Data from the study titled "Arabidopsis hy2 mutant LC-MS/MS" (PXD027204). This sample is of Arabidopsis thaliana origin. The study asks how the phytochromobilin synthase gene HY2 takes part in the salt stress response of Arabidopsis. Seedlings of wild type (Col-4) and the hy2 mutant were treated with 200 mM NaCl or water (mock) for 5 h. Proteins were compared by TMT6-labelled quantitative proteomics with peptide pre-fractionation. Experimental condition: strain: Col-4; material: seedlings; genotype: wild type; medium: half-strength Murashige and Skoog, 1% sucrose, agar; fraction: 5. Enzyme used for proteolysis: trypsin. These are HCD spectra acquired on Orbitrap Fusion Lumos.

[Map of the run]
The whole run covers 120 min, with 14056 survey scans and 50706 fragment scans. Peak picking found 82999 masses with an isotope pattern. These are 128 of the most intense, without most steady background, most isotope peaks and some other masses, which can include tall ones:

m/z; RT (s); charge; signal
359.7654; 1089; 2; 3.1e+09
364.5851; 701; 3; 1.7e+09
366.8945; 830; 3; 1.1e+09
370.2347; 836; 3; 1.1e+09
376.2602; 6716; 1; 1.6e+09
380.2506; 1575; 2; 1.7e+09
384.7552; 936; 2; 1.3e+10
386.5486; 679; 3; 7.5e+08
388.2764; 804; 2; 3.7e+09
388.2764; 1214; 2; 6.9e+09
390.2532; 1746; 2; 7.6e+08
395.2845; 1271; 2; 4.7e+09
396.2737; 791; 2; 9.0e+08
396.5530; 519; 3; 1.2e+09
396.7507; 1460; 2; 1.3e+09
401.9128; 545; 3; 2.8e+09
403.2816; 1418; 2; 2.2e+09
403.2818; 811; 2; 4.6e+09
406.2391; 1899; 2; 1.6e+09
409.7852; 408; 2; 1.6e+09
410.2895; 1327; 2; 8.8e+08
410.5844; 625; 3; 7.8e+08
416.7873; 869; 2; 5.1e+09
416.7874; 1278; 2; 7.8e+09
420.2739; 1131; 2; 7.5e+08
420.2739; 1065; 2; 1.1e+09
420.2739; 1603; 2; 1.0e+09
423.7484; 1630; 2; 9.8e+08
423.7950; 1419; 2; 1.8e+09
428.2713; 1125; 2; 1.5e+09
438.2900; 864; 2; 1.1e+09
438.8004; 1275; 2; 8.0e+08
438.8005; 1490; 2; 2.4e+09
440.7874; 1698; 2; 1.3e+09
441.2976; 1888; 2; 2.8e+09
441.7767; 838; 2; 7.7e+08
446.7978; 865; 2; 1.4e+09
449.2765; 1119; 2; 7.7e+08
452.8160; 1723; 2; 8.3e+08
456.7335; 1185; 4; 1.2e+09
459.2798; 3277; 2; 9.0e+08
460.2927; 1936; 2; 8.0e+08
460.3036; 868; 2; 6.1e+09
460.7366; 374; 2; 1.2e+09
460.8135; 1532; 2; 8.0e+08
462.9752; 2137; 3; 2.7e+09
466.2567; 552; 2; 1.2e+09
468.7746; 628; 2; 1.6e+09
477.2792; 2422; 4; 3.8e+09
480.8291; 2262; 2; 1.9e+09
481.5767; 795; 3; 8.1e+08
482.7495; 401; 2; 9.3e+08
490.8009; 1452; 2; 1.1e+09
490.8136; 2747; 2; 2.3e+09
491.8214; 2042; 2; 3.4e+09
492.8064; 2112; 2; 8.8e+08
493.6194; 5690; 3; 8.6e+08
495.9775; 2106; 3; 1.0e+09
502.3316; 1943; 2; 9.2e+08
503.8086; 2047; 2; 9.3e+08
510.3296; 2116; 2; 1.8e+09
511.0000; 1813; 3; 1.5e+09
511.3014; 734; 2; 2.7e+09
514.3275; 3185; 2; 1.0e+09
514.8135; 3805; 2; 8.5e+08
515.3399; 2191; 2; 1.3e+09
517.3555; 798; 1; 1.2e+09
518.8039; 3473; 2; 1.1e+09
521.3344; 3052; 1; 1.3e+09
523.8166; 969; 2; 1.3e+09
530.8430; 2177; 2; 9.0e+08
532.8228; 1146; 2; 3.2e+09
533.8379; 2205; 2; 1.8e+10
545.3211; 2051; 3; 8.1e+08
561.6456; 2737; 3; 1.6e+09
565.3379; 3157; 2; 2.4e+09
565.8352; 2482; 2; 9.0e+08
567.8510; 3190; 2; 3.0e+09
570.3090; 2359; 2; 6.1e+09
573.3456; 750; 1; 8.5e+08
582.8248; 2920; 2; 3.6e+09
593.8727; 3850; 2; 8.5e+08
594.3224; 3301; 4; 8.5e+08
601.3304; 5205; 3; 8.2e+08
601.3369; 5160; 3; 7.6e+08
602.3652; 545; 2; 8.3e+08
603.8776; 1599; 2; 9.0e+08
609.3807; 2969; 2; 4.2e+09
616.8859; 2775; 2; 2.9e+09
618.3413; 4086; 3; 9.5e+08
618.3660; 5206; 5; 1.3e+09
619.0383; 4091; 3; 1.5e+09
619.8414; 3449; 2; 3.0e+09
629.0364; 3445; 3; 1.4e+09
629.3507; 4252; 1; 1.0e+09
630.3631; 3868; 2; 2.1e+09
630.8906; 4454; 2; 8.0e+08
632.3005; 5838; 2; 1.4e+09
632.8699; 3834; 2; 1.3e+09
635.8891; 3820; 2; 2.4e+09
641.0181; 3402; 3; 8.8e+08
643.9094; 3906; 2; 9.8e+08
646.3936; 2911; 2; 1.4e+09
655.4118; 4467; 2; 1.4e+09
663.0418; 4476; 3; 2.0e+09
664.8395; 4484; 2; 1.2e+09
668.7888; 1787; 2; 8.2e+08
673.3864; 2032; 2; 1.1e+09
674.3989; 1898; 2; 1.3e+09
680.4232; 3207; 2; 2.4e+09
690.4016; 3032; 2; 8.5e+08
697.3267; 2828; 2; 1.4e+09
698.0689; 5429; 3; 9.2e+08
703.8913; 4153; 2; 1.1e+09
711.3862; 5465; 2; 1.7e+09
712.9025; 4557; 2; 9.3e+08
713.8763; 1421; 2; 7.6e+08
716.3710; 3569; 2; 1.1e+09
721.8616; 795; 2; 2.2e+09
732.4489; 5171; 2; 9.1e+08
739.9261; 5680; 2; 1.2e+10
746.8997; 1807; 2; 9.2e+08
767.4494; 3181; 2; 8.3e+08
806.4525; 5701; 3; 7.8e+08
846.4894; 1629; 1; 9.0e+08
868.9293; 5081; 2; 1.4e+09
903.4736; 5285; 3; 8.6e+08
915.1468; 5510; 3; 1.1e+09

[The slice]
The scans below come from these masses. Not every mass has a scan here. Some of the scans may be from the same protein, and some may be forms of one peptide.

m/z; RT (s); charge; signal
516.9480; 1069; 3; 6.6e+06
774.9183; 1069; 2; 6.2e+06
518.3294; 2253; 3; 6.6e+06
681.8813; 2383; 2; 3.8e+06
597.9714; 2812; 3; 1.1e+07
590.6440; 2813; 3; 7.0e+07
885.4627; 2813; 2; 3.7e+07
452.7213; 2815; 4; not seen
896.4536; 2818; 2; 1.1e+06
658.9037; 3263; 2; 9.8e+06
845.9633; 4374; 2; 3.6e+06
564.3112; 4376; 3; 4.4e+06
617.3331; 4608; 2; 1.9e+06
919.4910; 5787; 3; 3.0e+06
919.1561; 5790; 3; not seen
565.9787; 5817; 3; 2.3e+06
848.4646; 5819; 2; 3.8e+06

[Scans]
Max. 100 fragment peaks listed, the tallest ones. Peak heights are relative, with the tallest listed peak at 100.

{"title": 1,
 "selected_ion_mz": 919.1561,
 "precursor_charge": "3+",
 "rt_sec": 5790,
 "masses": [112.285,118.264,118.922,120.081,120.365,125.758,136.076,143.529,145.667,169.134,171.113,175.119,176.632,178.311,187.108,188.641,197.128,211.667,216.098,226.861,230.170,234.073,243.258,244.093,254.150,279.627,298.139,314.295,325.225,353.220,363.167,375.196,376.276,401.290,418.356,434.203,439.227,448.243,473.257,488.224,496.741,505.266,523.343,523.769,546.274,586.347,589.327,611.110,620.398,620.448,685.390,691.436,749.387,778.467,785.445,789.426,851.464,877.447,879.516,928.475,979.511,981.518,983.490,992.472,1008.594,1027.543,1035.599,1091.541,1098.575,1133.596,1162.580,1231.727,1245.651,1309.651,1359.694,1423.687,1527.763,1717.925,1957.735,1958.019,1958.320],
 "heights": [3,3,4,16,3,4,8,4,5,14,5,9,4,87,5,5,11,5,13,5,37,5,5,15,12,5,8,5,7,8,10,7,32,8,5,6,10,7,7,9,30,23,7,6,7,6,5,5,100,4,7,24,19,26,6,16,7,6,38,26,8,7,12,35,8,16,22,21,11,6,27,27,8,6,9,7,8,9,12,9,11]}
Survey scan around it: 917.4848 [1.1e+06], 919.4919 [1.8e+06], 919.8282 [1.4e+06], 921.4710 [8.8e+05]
Interpretation: (+229.16)-M(+15.99)AGPFQDVAFNTPVGVTSAPFK(+229.16)
Probability correct: 99%
From: Peptidyl-prolyl cis-trans isomerase (At1g26550, A0A178WE75)
Assigned peaks: 376.276 [y_1 +K(+229.16)] | 188.641 [y_1++] | 523.343 [y_2 +F] | 620.398 [y_3 +P] | 691.436 [y_4 +A] | 778.467 [y_5 +S] | 879.516 [y_6 +T] | 1035.599 [y_8 +GV] | 1231.727 [y_10 +PV] | 448.243 [b_2 +(+229.16)-M(+15.99)A] | 505.266 [b_3 +G] | 749.387 [b_5 +PF] | 877.447 [b_6 +Q] | 992.472 [b_7 +D] | 1091.541 [b_8 +V] | 1162.580 [b_9 +A] | 1309.651 [b_10 +F] | 1423.687 [b_11 +N] | 685.390 [b_5-CH4SO] | 928.475 [b_7-CH4SO] | 1027.543 [b_8-CH4SO] | 1098.575 [b_9-CH4SO] | 1245.651 [b_10-CH4SO] | 1359.694 [b_11-CH4SO] | 169.134 [PV-CO internal] | 171.113 [VA internal] | 197.128 [PV internal] | 216.098 [NT internal] | 244.093 [QD internal] | 254.150 [PVG internal] | 353.220 [PVGV internal] | 363.167 [FNT internal] | 434.203 [AFNT internal] | 120.081 [imm(F)] | 230.170 [tag ion]

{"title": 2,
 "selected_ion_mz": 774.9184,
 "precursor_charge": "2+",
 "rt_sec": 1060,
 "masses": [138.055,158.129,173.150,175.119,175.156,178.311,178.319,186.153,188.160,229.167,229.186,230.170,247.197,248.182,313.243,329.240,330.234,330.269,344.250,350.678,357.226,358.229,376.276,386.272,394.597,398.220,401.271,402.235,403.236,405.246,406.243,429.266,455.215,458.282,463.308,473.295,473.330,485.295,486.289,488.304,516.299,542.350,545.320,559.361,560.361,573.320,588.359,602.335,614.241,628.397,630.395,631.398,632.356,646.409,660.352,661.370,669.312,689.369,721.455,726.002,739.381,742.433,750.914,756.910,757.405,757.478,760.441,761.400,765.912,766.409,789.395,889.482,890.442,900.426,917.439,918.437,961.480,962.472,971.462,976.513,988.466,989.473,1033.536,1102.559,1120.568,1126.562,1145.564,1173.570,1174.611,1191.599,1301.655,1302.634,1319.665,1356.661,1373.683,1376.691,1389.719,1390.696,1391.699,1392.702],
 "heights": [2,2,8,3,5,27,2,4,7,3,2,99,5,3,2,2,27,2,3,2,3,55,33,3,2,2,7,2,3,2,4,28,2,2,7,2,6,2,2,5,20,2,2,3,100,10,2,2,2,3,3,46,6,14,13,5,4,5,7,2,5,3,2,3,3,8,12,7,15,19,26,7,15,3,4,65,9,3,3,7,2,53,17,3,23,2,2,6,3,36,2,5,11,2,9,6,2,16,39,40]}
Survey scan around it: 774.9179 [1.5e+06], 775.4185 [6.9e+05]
Interpretation: (+229.16)-QASGSEEAPSK(+229.16)
Probability correct: 99%
From: Peptidyl-prolyl cis-trans isomerase (At1g26550, A0A178WE75)
Assigned peaks: 376.276 [y_1 +K(+229.16)] | 463.308 [y_2 +S] | 560.361 [y_3 +P] | 631.398 [y_4 +A] | 760.441 [y_5 +E] | 889.482 [y_6 +E] | 976.513 [y_7 +S] | 1033.536 [y_8 +G] | 1120.568 [y_9 +S] | 1191.599 [y_10 +A] | 358.229 [b_1 +(+229.16)-Q] | 429.266 [b_2 +A] | 516.299 [b_3 +S] | 573.320 [b_4 +G] | 660.352 [b_5 +S] | 789.395 [b_6 +E] | 918.437 [b_7 +E] | 989.473 [b_8 +A] | 1173.570 [b_10 +PS] | 542.350 [y_3-H2O] | 742.433 [y_5-H2O] | 1102.559 [y_9-H2O] | 900.426 [b_7-H2O] | 971.462 [b_8-H2O] | 330.234 [a_1] | 401.271 [a_2] | 488.304 [a_3] | 632.356 [a_5] | 761.400 [a_6] | 890.442 [a_7] | 961.480 [a_8] | 1145.564 [a_10] | 765.912 [p-H2O++] | 766.409 [p-NH3++] | 230.170 [tag ion]

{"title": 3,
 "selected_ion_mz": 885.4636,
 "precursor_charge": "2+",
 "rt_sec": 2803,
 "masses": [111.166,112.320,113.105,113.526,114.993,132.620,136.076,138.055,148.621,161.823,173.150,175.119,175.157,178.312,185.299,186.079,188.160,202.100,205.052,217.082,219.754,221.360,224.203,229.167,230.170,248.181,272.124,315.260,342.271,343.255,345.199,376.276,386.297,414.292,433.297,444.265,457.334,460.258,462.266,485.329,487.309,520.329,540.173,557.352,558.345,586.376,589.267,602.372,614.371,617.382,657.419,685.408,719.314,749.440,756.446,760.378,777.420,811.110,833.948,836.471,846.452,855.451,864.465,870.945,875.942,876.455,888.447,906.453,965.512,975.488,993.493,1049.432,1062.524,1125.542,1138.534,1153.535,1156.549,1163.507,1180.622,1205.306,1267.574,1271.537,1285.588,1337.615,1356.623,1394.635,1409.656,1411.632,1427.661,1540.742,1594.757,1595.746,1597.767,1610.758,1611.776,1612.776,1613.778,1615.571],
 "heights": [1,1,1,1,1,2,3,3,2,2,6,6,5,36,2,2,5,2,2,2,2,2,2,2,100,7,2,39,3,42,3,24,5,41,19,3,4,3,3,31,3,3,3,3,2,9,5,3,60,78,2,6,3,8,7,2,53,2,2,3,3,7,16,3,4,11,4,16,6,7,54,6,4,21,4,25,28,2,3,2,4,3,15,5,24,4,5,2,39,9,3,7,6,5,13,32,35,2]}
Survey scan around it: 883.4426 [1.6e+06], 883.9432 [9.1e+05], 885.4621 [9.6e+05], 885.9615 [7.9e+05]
Interpretation: (+229.16)-IAAEYSEC(+57.02)PSGK(+229.16)
Probability correct: 99%
From: Peptidyl-prolyl cis-trans isomerase (At1g26550, A0A178WE75)
Assigned peaks: 376.276 [y_1 +K(+229.16)] | 433.297 [y_2 +G] | 520.329 [y_3 +S] | 617.382 [y_4 +P] | 906.453 [y_6 +EC(+57.02)] | 1156.549 [y_8 +YS] | 1285.588 [y_9 +E] | 1356.623 [y_10 +A] | 1427.661 [y_11 +A] | 343.255 [b_1 +(+229.16)-I] | 414.292 [b_2 +A] | 485.329 [b_3 +A] | 614.371 [b_4 +E] | 864.465 [b_6 +YS] | 993.493 [b_7 +E] | 1153.535 [b_8 +C(+57.02)] | 1337.615 [b_10 +PS] | 1394.635 [b_11 +G] | 760.378 [y_5-NH3] | 888.447 [y_6-H2O] | 1138.534 [y_8-H2O] | 1267.574 [y_9-H2O] | 1409.656 [y_11-H2O] | 846.452 [b_6-H2O] | 975.488 [b_7-H2O] | 315.260 [a_1] | 386.297 [a_2] | 457.334 [a_3] | 586.376 [a_4] | 836.471 [a_6] | 965.512 [a_7] | 1125.542 [a_8] | 876.455 [p-H2O++] | 217.082 [SE internal] | 272.124 [AAE internal] | 540.173 [YSEC(+57.02) internal] | 136.076 [imm(Y)] | 230.170 [tag ion]

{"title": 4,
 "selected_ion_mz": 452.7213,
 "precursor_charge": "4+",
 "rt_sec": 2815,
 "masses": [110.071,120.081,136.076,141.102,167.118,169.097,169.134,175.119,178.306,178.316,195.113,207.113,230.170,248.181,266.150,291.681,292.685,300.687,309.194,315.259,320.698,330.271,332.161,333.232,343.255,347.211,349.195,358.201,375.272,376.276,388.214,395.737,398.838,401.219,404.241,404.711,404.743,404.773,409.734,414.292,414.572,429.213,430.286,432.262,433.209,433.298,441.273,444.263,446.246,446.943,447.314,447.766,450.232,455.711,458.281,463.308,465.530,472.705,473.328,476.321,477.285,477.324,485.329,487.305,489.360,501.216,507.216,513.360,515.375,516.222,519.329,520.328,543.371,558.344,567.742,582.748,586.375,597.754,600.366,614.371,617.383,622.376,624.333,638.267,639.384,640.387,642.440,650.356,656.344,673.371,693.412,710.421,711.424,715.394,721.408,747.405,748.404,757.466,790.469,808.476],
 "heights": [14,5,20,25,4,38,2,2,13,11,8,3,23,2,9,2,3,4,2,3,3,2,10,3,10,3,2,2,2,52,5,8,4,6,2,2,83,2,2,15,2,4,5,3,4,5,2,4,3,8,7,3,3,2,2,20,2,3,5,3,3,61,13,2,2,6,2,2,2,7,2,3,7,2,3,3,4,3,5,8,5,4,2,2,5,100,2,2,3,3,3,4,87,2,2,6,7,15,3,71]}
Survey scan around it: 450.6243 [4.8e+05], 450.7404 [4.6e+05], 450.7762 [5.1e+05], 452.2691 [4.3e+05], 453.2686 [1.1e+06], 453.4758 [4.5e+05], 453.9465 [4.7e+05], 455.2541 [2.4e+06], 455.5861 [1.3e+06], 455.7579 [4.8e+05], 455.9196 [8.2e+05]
Relative to scan 3, the neutral mass is about 37.94 Da heavier. Shared peaks include that scan's b_1, b_2, b_3, b_4, y_1, y_2, y_3 and y_4.
Interpretation: (+229.16)-IAAEYSEC(+57.02)PSGK(+229.16), carrying a calcium ion in place of two protons (+37.947 Da) at an undetermined site
Probability correct: 90%
From: Peptidyl-prolyl cis-trans isomerase (At1g26550, A0A178WE75)
Assigned peaks: 376.276 [y_1 +K(+229.16)] | 433.298 [y_2 +G] | 520.328 [y_3 +S] | 617.383 [y_4 +P] | 309.194 [y_4++] | 472.705 [y_6++ +E(+37.95)C(+57.02)] | 516.222 [y_7++ +S] | 597.754 [y_8++ +Y] | 343.255 [b_1 +(+229.16)-I] | 414.292 [b_2 +A] | 485.329 [b_3 +A] | 614.371 [b_4 +E] | 507.216 [y_7-H2O++] | 315.259 [a_1] | 586.375 [a_4] | 136.076 [imm(Y)] | 230.170 [tag ion]

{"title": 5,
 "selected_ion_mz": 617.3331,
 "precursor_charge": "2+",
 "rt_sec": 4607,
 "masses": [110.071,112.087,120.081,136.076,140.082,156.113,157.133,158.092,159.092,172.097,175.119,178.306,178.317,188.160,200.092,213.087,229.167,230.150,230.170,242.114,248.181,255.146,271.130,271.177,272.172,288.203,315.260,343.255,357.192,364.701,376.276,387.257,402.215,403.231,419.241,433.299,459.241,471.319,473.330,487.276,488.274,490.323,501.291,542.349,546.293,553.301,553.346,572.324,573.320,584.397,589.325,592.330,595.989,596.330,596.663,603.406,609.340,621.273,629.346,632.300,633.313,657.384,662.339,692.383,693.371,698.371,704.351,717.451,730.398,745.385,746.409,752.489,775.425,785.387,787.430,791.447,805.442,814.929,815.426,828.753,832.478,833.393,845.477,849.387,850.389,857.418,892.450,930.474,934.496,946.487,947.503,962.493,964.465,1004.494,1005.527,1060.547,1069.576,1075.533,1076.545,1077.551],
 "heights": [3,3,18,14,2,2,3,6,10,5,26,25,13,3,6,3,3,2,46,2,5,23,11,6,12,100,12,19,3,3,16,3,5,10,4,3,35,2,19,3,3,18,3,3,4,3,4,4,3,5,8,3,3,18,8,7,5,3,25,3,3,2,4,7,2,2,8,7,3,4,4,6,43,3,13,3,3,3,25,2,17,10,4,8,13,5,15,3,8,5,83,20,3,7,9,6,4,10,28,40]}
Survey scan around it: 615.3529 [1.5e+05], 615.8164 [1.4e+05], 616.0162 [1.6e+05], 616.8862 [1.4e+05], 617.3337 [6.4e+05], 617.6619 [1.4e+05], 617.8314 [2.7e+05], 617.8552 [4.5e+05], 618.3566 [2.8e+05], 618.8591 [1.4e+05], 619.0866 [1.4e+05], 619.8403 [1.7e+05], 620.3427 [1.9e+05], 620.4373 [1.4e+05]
Interpretation: (+229.16)-GGDLGWFPR
Probability correct: 99%
From: Peptidyl-prolyl cis-trans isomerase (At1g26550, A0A178WE75)
Assigned peaks: 175.119 [y_1 +R] | 272.172 [y_2 +P] | 419.241 [y_3 +F] | 662.339 [y_5 +GW] | 775.425 [y_6 +L] | 459.241 [b_3 +(+229.16)-GGD] | 572.324 [b_4 +L] | 629.346 [b_5 +G] | 815.426 [b_6 +W] | 962.493 [b_7 +F] | 158.092 [y_1-NH3] | 255.146 [y_2-NH3] | 402.215 [y_3-NH3] | 787.430 [a_6] | 934.496 [a_7] | 357.192 [LGW internal] | 112.087 [imm(R-NH3)] | 120.081 [imm(F)] | 159.092 [imm(W)] | 230.170 [tag ion]

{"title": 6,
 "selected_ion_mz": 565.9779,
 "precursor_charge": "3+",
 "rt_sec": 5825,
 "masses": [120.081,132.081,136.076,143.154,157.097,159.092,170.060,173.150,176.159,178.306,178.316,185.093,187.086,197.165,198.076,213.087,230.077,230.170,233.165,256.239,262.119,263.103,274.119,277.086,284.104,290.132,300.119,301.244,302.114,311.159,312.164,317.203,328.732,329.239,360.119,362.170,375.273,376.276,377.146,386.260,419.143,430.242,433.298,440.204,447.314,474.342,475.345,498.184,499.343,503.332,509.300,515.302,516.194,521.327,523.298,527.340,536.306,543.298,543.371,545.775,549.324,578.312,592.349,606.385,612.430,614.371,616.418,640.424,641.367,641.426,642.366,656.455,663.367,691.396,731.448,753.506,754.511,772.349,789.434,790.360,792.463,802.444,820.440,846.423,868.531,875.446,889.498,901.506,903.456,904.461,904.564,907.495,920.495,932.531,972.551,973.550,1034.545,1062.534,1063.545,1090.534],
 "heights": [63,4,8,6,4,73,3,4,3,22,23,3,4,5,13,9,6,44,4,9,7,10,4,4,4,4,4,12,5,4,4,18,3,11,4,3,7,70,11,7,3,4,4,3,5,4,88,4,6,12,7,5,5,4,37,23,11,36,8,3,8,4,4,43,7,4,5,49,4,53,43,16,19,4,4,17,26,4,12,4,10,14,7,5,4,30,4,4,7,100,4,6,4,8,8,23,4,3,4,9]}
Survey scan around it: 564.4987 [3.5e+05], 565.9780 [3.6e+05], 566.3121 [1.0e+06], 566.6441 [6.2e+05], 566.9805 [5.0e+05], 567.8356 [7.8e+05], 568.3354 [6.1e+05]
Interpretation: (+229.16)-SPEVFDWMVK(+229.16)
Probability correct: 99%
From: IAA-amino acid hydrolase ILR1-like 2 (ILL2, P54970)
Assigned peaks: 376.276 [y_1 +K(+229.16)] | 475.345 [y_2 +V] | 606.385 [y_3 +M] | 792.463 [y_4 +W] | 907.495 [y_5 +D] | 317.203 [b_1 +(+229.16)-S] | 543.298 [b_3 +PE] | 642.366 [b_4 +V] | 789.434 [b_5 +F] | 904.461 [b_6 +D] | 1090.534 [b_7 +W] | 386.260 [a_2] | 515.302 [a_3] | 614.371 [a_4] | 263.103 [FD internal] | 274.119 [DW-CO internal] | 302.114 [DW internal] | 362.170 [VFD internal] | 120.081 [imm(F)] | 159.092 [imm(W)] | 230.170 [tag ion]

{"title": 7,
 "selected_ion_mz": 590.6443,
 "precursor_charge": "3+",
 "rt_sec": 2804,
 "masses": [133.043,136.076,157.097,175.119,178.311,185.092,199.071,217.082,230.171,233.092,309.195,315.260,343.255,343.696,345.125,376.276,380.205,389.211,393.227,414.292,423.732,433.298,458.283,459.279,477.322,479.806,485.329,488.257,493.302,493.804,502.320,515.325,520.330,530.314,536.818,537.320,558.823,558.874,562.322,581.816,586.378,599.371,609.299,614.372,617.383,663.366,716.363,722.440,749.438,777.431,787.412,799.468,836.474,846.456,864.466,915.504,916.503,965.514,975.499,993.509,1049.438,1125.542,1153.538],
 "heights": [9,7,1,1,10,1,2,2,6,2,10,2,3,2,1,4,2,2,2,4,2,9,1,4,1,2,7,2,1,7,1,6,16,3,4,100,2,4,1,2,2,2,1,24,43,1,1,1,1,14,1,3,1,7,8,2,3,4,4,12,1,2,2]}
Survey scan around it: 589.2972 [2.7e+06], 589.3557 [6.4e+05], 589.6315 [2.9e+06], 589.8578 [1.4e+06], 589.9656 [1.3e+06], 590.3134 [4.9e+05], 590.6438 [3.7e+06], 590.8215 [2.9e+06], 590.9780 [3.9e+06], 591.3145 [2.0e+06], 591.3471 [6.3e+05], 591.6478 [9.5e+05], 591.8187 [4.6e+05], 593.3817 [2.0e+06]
Same neutral mass as scan 3, in a different charge state and at about the same time. Recurring here: that scan's b_4, b_6, b_7, b_8, y_1, y_2, y_3 and y_4.
Interpretation: (+229.16)-IAAEYSEC(+57.02)PSGK(+229.16)
Probability correct: 99%
From: Peptidyl-prolyl cis-trans isomerase (At1g26550, A0A178WE75)
Assigned peaks: 376.276 [y_1 +K(+229.16)] | 433.298 [y_2 +G] | 520.330 [y_3 +S] | 617.383 [y_4 +P] | 309.195 [y_4++] | 389.211 [y_5++ +C(+57.02)] | 343.255 [b_1 +(+229.16)-I] | 414.292 [b_2 +A] | 485.329 [b_3 +A] | 614.372 [b_4 +E] | 777.431 [b_5 +Y] | 864.466 [b_6 +S] | 993.509 [b_7 +E] | 1153.538 [b_8 +C(+57.02)] | 502.320 [y_3-H2O] | 599.371 [y_4-H2O] | 380.205 [y_5-H2O++] | 846.456 [b_6-H2O] | 975.499 [b_7-H2O] | 315.260 [a_1] | 586.378 [a_4] | 749.438 [a_5] | 836.474 [a_6] | 965.514 [a_7] | 1125.542 [a_8] | 157.097 [PS-CO internal] | 185.092 [PS internal] | 199.071 [SE-H2O internal] | 217.082 [SE internal] | 345.125 [C(+57.02)PS internal] | 133.043 [imm(C(cam))] | 136.076 [imm(Y)] | 230.171 [tag ion]

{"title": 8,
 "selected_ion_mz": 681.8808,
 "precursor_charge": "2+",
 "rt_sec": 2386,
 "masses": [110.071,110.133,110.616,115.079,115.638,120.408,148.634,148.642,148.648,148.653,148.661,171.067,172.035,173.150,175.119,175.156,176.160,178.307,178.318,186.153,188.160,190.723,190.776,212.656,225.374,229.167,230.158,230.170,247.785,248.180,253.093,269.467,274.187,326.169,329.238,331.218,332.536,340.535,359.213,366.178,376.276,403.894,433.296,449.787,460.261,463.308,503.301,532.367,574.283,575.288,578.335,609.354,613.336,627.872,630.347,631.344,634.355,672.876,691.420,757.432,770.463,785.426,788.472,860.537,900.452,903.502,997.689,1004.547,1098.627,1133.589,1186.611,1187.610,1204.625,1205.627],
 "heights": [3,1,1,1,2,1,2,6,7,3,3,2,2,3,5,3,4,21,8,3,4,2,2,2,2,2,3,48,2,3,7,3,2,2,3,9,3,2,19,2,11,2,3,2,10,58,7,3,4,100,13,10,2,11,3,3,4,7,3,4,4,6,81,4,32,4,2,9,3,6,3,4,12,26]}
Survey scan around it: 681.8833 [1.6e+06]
Interpretation: (+229.16)-ETDPLDSK(+229.16)
Probability correct: 99%
From: IAA-amino acid hydrolase ILR1-like 2 (ILL2, P54970)
Assigned peaks: 376.276 [y_1 +K(+229.16)] | 463.308 [y_2 +S] | 578.335 [y_3 +D] | 691.420 [y_4 +L] | 788.472 [y_5 +P] | 903.502 [y_6 +D] | 1004.547 [y_7 +T] | 359.213 [b_1 +(+229.16)-E] | 460.261 [b_2 +T] | 575.288 [b_3 +D] | 785.426 [b_5 +PL] | 900.452 [b_6 +D] | 770.463 [y_5-H2O] | 331.218 [a_1] | 757.432 [a_5] | 672.876 [p-H2O++] | 326.169 [DPL internal] | 230.170 [tag ion]

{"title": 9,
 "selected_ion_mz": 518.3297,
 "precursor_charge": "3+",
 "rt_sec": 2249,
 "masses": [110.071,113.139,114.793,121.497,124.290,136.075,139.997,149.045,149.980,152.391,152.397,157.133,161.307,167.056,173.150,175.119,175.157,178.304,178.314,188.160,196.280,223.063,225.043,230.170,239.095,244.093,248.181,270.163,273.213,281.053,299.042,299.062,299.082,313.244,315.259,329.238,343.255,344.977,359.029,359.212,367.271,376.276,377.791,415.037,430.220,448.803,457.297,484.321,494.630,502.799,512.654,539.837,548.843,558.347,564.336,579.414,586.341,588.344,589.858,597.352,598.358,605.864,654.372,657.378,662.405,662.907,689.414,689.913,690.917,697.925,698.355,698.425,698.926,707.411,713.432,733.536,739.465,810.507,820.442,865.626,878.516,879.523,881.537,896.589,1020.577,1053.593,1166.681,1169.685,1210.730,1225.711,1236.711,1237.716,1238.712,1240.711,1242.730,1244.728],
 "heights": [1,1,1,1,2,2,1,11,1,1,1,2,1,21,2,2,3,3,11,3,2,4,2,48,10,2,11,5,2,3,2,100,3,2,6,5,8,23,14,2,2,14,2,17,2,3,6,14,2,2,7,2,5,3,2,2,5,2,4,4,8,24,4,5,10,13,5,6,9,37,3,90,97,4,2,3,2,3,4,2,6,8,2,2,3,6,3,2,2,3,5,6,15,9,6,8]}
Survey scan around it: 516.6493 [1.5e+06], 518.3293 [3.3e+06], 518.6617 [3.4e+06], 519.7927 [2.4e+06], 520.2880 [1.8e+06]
Interpretation: (+229.16)-INEAYK(+229.16)K(+229.16)
Probability correct: 90%
From: Peptidyl-prolyl cis-trans isomerase (At1g26550, A0A178WE75)
Assigned peaks: 376.276 [y_1 +K(+229.16)] | 733.536 [y_2 +K(+229.16)] | 367.271 [y_2++] | 448.803 [y_3++ +Y] | 484.321 [y_4++ +A] | 548.843 [y_5++ +E] | 1210.730 [y_6 +N] | 605.864 [y_6++] | 343.255 [b_1 +(+229.16)-I] | 457.297 [b_2 +N] | 586.341 [b_3 +E] | 657.378 [b_4 +A] | 820.442 [b_5 +Y] | 539.837 [y_5-H2O++] | 597.352 [y_6-NH3++] | 315.259 [a_1] | 558.347 [a_3] | 512.654 [p-NH3+++] | 136.075 [imm(Y)] | 230.170 [tag ion]

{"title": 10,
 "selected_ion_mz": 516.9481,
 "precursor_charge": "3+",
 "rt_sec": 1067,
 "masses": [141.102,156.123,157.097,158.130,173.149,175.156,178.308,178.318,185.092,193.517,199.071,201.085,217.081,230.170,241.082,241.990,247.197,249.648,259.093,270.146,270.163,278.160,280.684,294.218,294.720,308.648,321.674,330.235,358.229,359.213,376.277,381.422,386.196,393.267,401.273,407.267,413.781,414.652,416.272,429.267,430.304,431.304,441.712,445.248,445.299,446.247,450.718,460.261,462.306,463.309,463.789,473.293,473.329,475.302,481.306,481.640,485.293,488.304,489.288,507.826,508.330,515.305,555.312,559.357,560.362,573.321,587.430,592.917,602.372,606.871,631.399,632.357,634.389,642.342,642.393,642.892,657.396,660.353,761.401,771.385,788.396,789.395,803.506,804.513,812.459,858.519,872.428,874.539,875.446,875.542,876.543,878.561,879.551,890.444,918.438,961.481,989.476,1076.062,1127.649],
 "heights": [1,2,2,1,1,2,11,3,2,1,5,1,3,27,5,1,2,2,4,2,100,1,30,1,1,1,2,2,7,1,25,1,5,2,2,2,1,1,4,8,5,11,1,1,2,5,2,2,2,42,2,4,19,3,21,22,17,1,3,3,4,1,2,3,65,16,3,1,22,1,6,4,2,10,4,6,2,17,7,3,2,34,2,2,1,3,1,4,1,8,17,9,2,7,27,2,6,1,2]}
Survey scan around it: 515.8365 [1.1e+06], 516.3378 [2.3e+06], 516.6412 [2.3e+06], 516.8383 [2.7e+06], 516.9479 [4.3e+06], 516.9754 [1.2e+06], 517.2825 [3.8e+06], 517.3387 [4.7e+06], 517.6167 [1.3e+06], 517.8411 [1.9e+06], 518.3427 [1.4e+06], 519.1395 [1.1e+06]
Same neutral mass as scan 2, at another charge and at about the same time. Recurring here: scan 2's b_5, b_6, b_7, b_8, y_1, y_2, y_3 and y_4.
Interpretation: (+229.16)-QASGSEEAPSK(+229.16)
Probability correct: 99%
From: Peptidyl-prolyl cis-trans isomerase (At1g26550, A0A178WE75)
Assigned peaks: 376.277 [y_1 +K(+229.16)] | 463.309 [y_2 +S] | 560.362 [y_3 +P] | 280.684 [y_3++] | 631.399 [y_4 +A] | 445.248 [y_6++ +EE] | 358.229 [b_1 +(+229.16)-Q] | 429.267 [b_2 +A] | 573.321 [b_4 +SG] | 660.353 [b_5 +S] | 789.395 [b_6 +E] | 918.438 [b_7 +E] | 989.476 [b_8 +A] | 445.299 [y_2-H2O] | 555.312 [b_4-H2O] | 642.342 [b_5-H2O] | 771.385 [b_6-H2O] | 330.235 [a_1] | 401.273 [a_2] | 488.304 [a_3] | 632.357 [a_5] | 761.401 [a_6] | 890.444 [a_7] | 961.481 [a_8] | 157.097 [PS-CO internal] | 185.092 [PS internal] | 199.071 [SE-H2O internal] | 201.085 [EA internal] | 217.081 [SE internal] | 241.082 [EE-H2O internal] | 259.093 [EE internal] | 230.170 [tag ion]

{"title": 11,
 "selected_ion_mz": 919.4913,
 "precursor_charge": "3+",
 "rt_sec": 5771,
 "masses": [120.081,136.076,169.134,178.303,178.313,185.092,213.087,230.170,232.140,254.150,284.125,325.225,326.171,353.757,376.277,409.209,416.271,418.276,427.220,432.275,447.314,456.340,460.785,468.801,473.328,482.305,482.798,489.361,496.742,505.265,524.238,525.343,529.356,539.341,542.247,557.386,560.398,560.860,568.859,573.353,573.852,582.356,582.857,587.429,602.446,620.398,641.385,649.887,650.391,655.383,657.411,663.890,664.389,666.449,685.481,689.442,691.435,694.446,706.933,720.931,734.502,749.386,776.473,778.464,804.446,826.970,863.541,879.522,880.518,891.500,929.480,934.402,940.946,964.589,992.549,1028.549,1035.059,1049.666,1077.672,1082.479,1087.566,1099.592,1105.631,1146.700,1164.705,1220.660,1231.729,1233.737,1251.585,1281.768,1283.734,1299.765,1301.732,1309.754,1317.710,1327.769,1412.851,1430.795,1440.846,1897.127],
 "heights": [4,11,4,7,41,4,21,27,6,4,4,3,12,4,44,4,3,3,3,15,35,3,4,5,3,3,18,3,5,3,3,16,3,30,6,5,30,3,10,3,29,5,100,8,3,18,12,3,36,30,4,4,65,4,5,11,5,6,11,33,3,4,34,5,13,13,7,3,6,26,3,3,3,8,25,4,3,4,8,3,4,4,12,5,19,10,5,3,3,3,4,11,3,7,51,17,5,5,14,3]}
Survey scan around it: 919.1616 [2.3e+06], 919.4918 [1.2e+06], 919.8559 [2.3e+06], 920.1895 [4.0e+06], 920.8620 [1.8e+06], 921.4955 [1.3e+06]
Interpretation: (+229.16)-M(+15.99)AGPFQDVAFNTPVGVTSAPFK(+229.16) picked at isotope +1
Probability correct: 75%
From: Peptidyl-prolyl cis-trans isomerase (At1g26550, A0A178WE75), if the peptide is right
Assigned peaks: 376.277 [y_1 +K(+229.16)] | 620.398 [y_3 +PF] | 691.435 [y_4 +A] | 778.464 [y_5 +S] | 879.522 [y_6 +T] | 1231.729 [y_10] | 505.265 [b_3 +(+229.16)-M(+15.99)AG] | 749.386 [b_5 +PF] | 120.081 [imm(F)] | 230.170 [tag ion] | 880.518 [y_6 isotope]

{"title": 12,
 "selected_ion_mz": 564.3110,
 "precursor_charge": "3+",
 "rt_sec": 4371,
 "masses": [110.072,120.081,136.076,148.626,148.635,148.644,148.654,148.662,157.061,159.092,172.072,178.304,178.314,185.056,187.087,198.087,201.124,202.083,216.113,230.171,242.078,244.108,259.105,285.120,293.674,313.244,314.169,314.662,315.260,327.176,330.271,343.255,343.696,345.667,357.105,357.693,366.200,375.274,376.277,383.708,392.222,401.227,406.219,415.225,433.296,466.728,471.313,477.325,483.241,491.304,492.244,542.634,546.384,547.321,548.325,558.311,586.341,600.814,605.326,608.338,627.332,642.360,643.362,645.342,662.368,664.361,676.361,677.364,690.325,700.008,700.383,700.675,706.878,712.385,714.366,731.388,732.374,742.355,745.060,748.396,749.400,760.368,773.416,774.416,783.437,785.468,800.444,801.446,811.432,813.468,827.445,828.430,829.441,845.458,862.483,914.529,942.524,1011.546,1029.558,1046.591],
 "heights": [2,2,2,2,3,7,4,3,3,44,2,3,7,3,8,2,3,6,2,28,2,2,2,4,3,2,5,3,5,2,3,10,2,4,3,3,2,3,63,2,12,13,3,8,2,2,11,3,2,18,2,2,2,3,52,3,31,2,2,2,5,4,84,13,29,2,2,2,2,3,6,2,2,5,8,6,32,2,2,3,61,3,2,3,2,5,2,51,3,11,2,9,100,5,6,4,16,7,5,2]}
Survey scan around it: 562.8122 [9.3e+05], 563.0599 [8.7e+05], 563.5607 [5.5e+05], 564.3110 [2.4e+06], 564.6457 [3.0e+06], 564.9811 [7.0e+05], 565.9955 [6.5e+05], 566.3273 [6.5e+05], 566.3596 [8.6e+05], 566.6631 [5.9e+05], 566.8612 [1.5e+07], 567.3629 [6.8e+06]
Interpretation: (+229.16)-LQDGWLSNGDK(+229.16)
Probability correct: 99%
From: Peptidyl-prolyl cis-trans isomerase (At1g26550, A0A178WE75)
Assigned peaks: 376.277 [y_1 +K(+229.16)] | 491.304 [y_2 +D] | 548.325 [y_3 +G] | 662.368 [y_4 +N] | 749.400 [y_5 +S] | 862.483 [y_6 +L] | 343.255 [b_1 +(+229.16)-L] | 471.313 [b_2 +Q] | 586.341 [b_3 +D] | 643.362 [b_4 +G] | 829.441 [b_5 +W] | 942.524 [b_6 +L] | 1029.558 [b_7 +S] | 645.342 [y_4-NH3] | 731.388 [y_5-H2O] | 732.374 [y_5-NH3] | 366.200 [y_5-H2O++] | 845.458 [y_6-NH3] | 811.432 [b_5-H2O] | 1011.546 [b_7-H2O] | 315.260 [a_1] | 801.446 [a_5] | 914.529 [a_6] | 558.311 [p-H2O+++] | 172.072 [NG internal] | 201.124 [LS internal] | 202.083 [SN internal] | 216.113 [GW-CO internal] | 244.108 [GW internal] | 259.105 [SNG internal] | 159.092 [imm(W)] | 230.171 [tag ion]

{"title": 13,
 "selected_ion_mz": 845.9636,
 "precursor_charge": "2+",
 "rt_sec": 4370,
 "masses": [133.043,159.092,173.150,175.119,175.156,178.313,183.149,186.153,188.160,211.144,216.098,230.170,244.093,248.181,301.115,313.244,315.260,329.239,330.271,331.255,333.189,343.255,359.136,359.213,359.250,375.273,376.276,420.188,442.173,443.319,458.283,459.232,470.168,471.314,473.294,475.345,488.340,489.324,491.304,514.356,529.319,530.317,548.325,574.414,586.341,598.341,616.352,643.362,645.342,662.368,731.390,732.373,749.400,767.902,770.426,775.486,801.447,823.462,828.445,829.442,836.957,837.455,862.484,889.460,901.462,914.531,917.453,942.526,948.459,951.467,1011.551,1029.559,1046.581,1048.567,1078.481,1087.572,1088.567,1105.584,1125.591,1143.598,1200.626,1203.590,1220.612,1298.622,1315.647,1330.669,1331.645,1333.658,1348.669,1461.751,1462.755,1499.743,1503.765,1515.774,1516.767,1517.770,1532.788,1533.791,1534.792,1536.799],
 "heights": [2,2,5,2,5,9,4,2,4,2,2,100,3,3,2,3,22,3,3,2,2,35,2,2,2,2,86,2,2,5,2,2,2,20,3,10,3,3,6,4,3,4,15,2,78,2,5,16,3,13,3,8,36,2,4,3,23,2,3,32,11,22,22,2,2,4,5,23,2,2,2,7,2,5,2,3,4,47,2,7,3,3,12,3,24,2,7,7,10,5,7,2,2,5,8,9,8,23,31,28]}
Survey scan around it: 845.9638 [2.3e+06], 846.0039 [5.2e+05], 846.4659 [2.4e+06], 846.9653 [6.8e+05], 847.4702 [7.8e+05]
The same neutral mass as scan 12, at another charge and at about the same time. Shared peaks include that scan's b_6, b_7, y_1, y_2, y_3, y_4, y_5 and y_6.
Interpretation: (+229.16)-LQDGWLSNGDK(+229.16)
Probability correct: 99%
From: Peptidyl-prolyl cis-trans isomerase (At1g26550, A0A178WE75)
Assigned peaks: 376.276 [y_1 +K(+229.16)] | 491.304 [y_2 +D] | 548.325 [y_3 +G] | 662.368 [y_4 +N] | 749.400 [y_5 +S] | 862.484 [y_6 +L] | 1048.567 [y_7 +W] | 1105.584 [y_8 +G] | 1220.612 [y_9 +D] | 1348.669 [y_10 +Q] | 343.255 [b_1 +(+229.16)-L] | 471.314 [b_2 +Q] | 586.341 [b_3 +D] | 643.362 [b_4 +G] | 829.442 [b_5 +W] | 942.526 [b_6 +L] | 1029.559 [b_7 +S] | 1143.598 [b_8 +N] | 1200.626 [b_9 +G] | 1315.647 [b_10 +D] | 359.250 [y_1-NH3] | 473.294 [y_2-H2O] | 530.317 [y_3-H2O] | 645.342 [y_4-NH3] | 731.390 [y_5-H2O] | 732.373 [y_5-NH3] | 1087.572 [y_8-H2O] | 1088.567 [y_8-NH3] | 1203.590 [y_9-NH3] | 1330.669 [y_10-H2O] | 1331.645 [y_10-NH3] | 1011.551 [b_7-H2O] | 1125.591 [b_8-H2O] | 1298.622 [b_10-NH3] | 315.260 [a_1] | 443.319 [a_2] | 801.447 [a_5] | 914.531 [a_6] | 836.957 [p-H2O++] | 837.455 [p-NH3++] | 216.098 [QD-CO internal] | 244.093 [QD internal] | 301.115 [QDG internal] | 359.136 [DGW internal] | 159.092 [imm(W)] | 230.170 [tag ion]

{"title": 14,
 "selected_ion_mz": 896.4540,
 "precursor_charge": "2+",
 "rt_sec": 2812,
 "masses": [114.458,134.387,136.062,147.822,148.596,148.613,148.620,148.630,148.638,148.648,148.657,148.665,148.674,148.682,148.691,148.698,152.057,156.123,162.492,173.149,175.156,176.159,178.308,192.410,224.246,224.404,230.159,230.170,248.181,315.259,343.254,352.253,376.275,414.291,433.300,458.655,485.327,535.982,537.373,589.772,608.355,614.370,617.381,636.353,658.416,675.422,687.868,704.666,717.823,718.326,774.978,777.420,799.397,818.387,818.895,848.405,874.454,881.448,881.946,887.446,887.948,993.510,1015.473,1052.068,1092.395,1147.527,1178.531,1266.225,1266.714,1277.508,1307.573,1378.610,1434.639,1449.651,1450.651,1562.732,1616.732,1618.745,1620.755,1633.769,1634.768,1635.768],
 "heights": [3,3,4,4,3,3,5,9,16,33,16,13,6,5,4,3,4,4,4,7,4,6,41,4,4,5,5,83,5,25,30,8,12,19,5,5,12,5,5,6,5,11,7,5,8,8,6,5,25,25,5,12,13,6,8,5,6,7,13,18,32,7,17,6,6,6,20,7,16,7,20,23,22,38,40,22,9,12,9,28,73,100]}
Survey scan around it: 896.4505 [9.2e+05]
Against scan 3, this peptide measures about 21.98 Da heavier. Shared peaks include that scan's b_1, b_2, b_3, b_4, y_1, y_2 and y_4. Moved by the same mass: scan 3's y_8 to 1178.531, y_9 to 1307.573, y_10 to 1378.610, y_11 to 1449.651.
Interpretation: (+229.16)-IAAEYSEC(+57.02)PSGK(+229.16) + a sodium ion in place of a proton (+21.982 Da) (site open)
Probability correct: 90%
From: Peptidyl-prolyl cis-trans isomerase (At1g26550, A0A178WE75)
Assigned peaks: 376.275 [y_1 +K(+229.16)] | 433.300 [y_2 +G] | 617.381 [y_4 +PS] | 1178.531 [y_8] | 589.772 [y_8++] | 1307.573 [y_9 +E] | 1378.610 [y_10 +A] | 1449.651 [y_11 +A] | 343.254 [b_1 +(+229.16)-I] | 414.291 [b_2 +A] | 485.327 [b_3 +A] | 614.370 [b_4 +E] | 315.259 [a_1] | 887.446 [p-H2O++] | 230.170 [tag ion] | 887.948 [p-H2O++ isotope] | 1450.651 [y_11 isotope]

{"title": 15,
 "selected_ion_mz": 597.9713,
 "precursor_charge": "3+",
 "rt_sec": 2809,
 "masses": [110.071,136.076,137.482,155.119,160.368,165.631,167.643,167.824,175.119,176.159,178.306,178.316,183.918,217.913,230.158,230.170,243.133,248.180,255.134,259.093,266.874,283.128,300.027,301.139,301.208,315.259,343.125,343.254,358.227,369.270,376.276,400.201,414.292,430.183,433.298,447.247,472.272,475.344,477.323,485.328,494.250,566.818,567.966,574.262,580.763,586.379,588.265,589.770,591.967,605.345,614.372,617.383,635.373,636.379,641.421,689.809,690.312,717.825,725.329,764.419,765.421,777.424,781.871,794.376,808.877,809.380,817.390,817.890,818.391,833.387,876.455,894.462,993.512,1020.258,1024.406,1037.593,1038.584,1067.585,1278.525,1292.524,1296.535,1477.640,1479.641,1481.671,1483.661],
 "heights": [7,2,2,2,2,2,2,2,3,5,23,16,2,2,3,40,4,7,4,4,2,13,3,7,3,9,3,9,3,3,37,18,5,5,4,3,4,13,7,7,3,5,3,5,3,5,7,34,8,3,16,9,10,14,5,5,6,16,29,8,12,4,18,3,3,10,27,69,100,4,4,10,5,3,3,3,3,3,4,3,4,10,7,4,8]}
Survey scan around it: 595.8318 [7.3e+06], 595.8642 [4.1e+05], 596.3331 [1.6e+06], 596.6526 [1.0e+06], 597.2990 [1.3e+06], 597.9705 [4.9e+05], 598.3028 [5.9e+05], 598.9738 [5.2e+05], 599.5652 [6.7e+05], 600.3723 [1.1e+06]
The same neutral mass as scan 14, in a different charge state and at about the same time. Recurring here: scan 14's b_1, b_2, b_3, b_4, y_1, y_2, y_4 and y_8++.
Interpretation: (+229.16)-IAAEYSEC(+57.02)PSGK(+229.16) + a sodium ion in place of a proton (+21.982 Da) (site open)
Probability correct: 90%
From: Peptidyl-prolyl cis-trans isomerase (At1g26550, A0A178WE75)
Assigned peaks: 376.276 [y_1 +K(+229.16)] | 433.298 [y_2 +G] | 617.383 [y_4 +PS] | 589.770 [y_8++] | 689.809 [y_10++ +AE] | 725.329 [y_11++ +A] | 343.254 [b_1 +(+229.16)-I] | 414.292 [b_2 +A] | 485.328 [b_3 +A] | 614.372 [b_4 +E] | 580.763 [y_8-H2O++] | 315.259 [a_1] | 586.379 [a_4] | 591.967 [p-H2O+++] | 136.076 [imm(Y)] | 230.170 [tag ion] | 690.312 [y_10++ isotope]

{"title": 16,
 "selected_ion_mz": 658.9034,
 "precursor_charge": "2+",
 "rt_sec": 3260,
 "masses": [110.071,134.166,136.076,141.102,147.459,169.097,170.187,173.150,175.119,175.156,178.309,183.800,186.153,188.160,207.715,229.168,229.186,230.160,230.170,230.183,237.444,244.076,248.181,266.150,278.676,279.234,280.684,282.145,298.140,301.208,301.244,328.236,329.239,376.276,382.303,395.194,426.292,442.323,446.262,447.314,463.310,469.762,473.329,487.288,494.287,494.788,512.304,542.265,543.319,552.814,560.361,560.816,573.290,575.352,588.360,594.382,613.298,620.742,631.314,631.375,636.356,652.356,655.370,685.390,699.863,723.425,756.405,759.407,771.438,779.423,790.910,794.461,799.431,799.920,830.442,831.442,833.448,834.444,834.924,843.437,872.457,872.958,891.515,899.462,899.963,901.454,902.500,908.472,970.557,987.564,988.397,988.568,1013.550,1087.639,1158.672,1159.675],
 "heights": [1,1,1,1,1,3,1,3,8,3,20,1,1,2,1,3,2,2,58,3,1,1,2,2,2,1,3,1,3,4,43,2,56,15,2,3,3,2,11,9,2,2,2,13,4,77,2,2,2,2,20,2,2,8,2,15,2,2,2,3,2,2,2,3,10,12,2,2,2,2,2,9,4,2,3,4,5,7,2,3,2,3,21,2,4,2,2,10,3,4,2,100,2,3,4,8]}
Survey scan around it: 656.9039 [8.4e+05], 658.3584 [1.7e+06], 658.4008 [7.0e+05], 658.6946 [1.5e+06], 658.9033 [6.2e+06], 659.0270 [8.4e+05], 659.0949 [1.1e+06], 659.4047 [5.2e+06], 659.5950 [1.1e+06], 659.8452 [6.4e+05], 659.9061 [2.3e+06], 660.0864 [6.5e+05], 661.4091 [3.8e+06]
Interpretation: (+229.16)-VPPAEFAK(+229.16)
Probability correct: 99%
From: Peptidyl-prolyl cis-trans isomerase (At1g26550, A0A178WE75)
Assigned peaks: 376.276 [y_1 +K(+229.16)] | 447.314 [y_2 +A] | 794.461 [y_5 +AEF] | 891.515 [y_6 +P] | 446.262 [y_6++] | 988.568 [y_7 +P] | 494.788 [y_7++] | 329.239 [b_1 +(+229.16)-V] | 426.292 [b_2 +P] | 594.382 [b_4 +PA] | 723.425 [b_5 +E] | 970.557 [y_7-H2O] | 301.244 [a_1] | 141.102 [PA-CO internal] | 169.097 [PA internal] | 266.150 [PPA internal] | 298.140 [PAE internal] | 395.194 [PPAE internal] | 542.265 [PPAEF internal] | 613.298 [PPAEFA internal] | 230.170 [tag ion]

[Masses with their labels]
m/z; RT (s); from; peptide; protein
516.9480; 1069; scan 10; (+229.16)-QASGSEEAPSK(+229.16); Peptidyl-prolyl cis-trans isomerase (A0A178WE75)
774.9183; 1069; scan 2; (+229.16)-QASGSEEAPSK(+229.16); Peptidyl-prolyl cis-trans isomerase (A0A178WE75)
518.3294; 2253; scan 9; (+229.16)-INEAYK(+229.16)K(+229.16); Peptidyl-prolyl cis-trans isomerase (A0A178WE75)
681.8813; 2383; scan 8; (+229.16)-ETDPLDSK(+229.16); ILL2
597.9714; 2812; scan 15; (+229.16)-IAAEYSEC(+57.02)PSGK(+229.16), carrying a sodium ion in place of a proton (+21.982 Da) at an undetermined site; Peptidyl-prolyl cis-trans isomerase (A0A178WE75)
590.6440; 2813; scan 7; (+229.16)-IAAEYSEC(+57.02)PSGK(+229.16); Peptidyl-prolyl cis-trans isomerase (A0A178WE75)
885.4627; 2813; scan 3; (+229.16)-IAAEYSEC(+57.02)PSGK(+229.16); Peptidyl-prolyl cis-trans isomerase (A0A178WE75)
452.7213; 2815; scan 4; (+229.16)-IAAEYSEC(+57.02)PSGK(+229.16) plus a calcium ion in place of two protons (+37.947 Da), site not determined; Peptidyl-prolyl cis-trans isomerase (A0A178WE75)
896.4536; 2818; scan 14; (+229.16)-IAAEYSEC(+57.02)PSGK(+229.16) and a sodium ion in place of a proton (+21.982 Da), position not fixed by the fragments; Peptidyl-prolyl cis-trans isomerase (A0A178WE75)
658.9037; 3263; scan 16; (+229.16)-VPPAEFAK(+229.16); Peptidyl-prolyl cis-trans isomerase (A0A178WE75)
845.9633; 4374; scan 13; (+229.16)-LQDGWLSNGDK(+229.16); Peptidyl-prolyl cis-trans isomerase (A0A178WE75)
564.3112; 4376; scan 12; (+229.16)-LQDGWLSNGDK(+229.16); Peptidyl-prolyl cis-trans isomerase (A0A178WE75)
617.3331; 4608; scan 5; (+229.16)-GGDLGWFPR; Peptidyl-prolyl cis-trans isomerase (A0A178WE75)
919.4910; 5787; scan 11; (+229.16)-M(+15.99)AGPFQDVAFNTPVGVTSAPFK(+229.16) picked at isotope +1 (uncertain); Peptidyl-prolyl cis-trans isomerase (A0A178WE75), if the peptide is right
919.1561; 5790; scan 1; (+229.16)-M(+15.99)AGPFQDVAFNTPVGVTSAPFK(+229.16); Peptidyl-prolyl cis-trans isomerase (A0A178WE75)
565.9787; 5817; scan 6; (+229.16)-SPEVFDWMVK(+229.16); ILL2
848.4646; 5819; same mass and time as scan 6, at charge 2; (+229.16)-SPEVFDWMVK(+229.16); ILL2

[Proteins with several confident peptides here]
- Scans 1, 2, 3, 4, 5, 7, 9, 10, 12, 13, 14, 15 and 16: 7 peptides of Peptidyl-prolyl cis-trans isomerase (At1g26550, A0A178WE75). These scans cover residues 15-25, 56-93, 95-103 and 106-127 of its 142 residues. Scan 11 may belong here too.
- Scans 6 and 8: 2 peptides of IAA-amino acid hydrolase ILR1-like 2 (ILL2, P54970). These scans cover residues 44-53 and 259-266 of its 439 residues.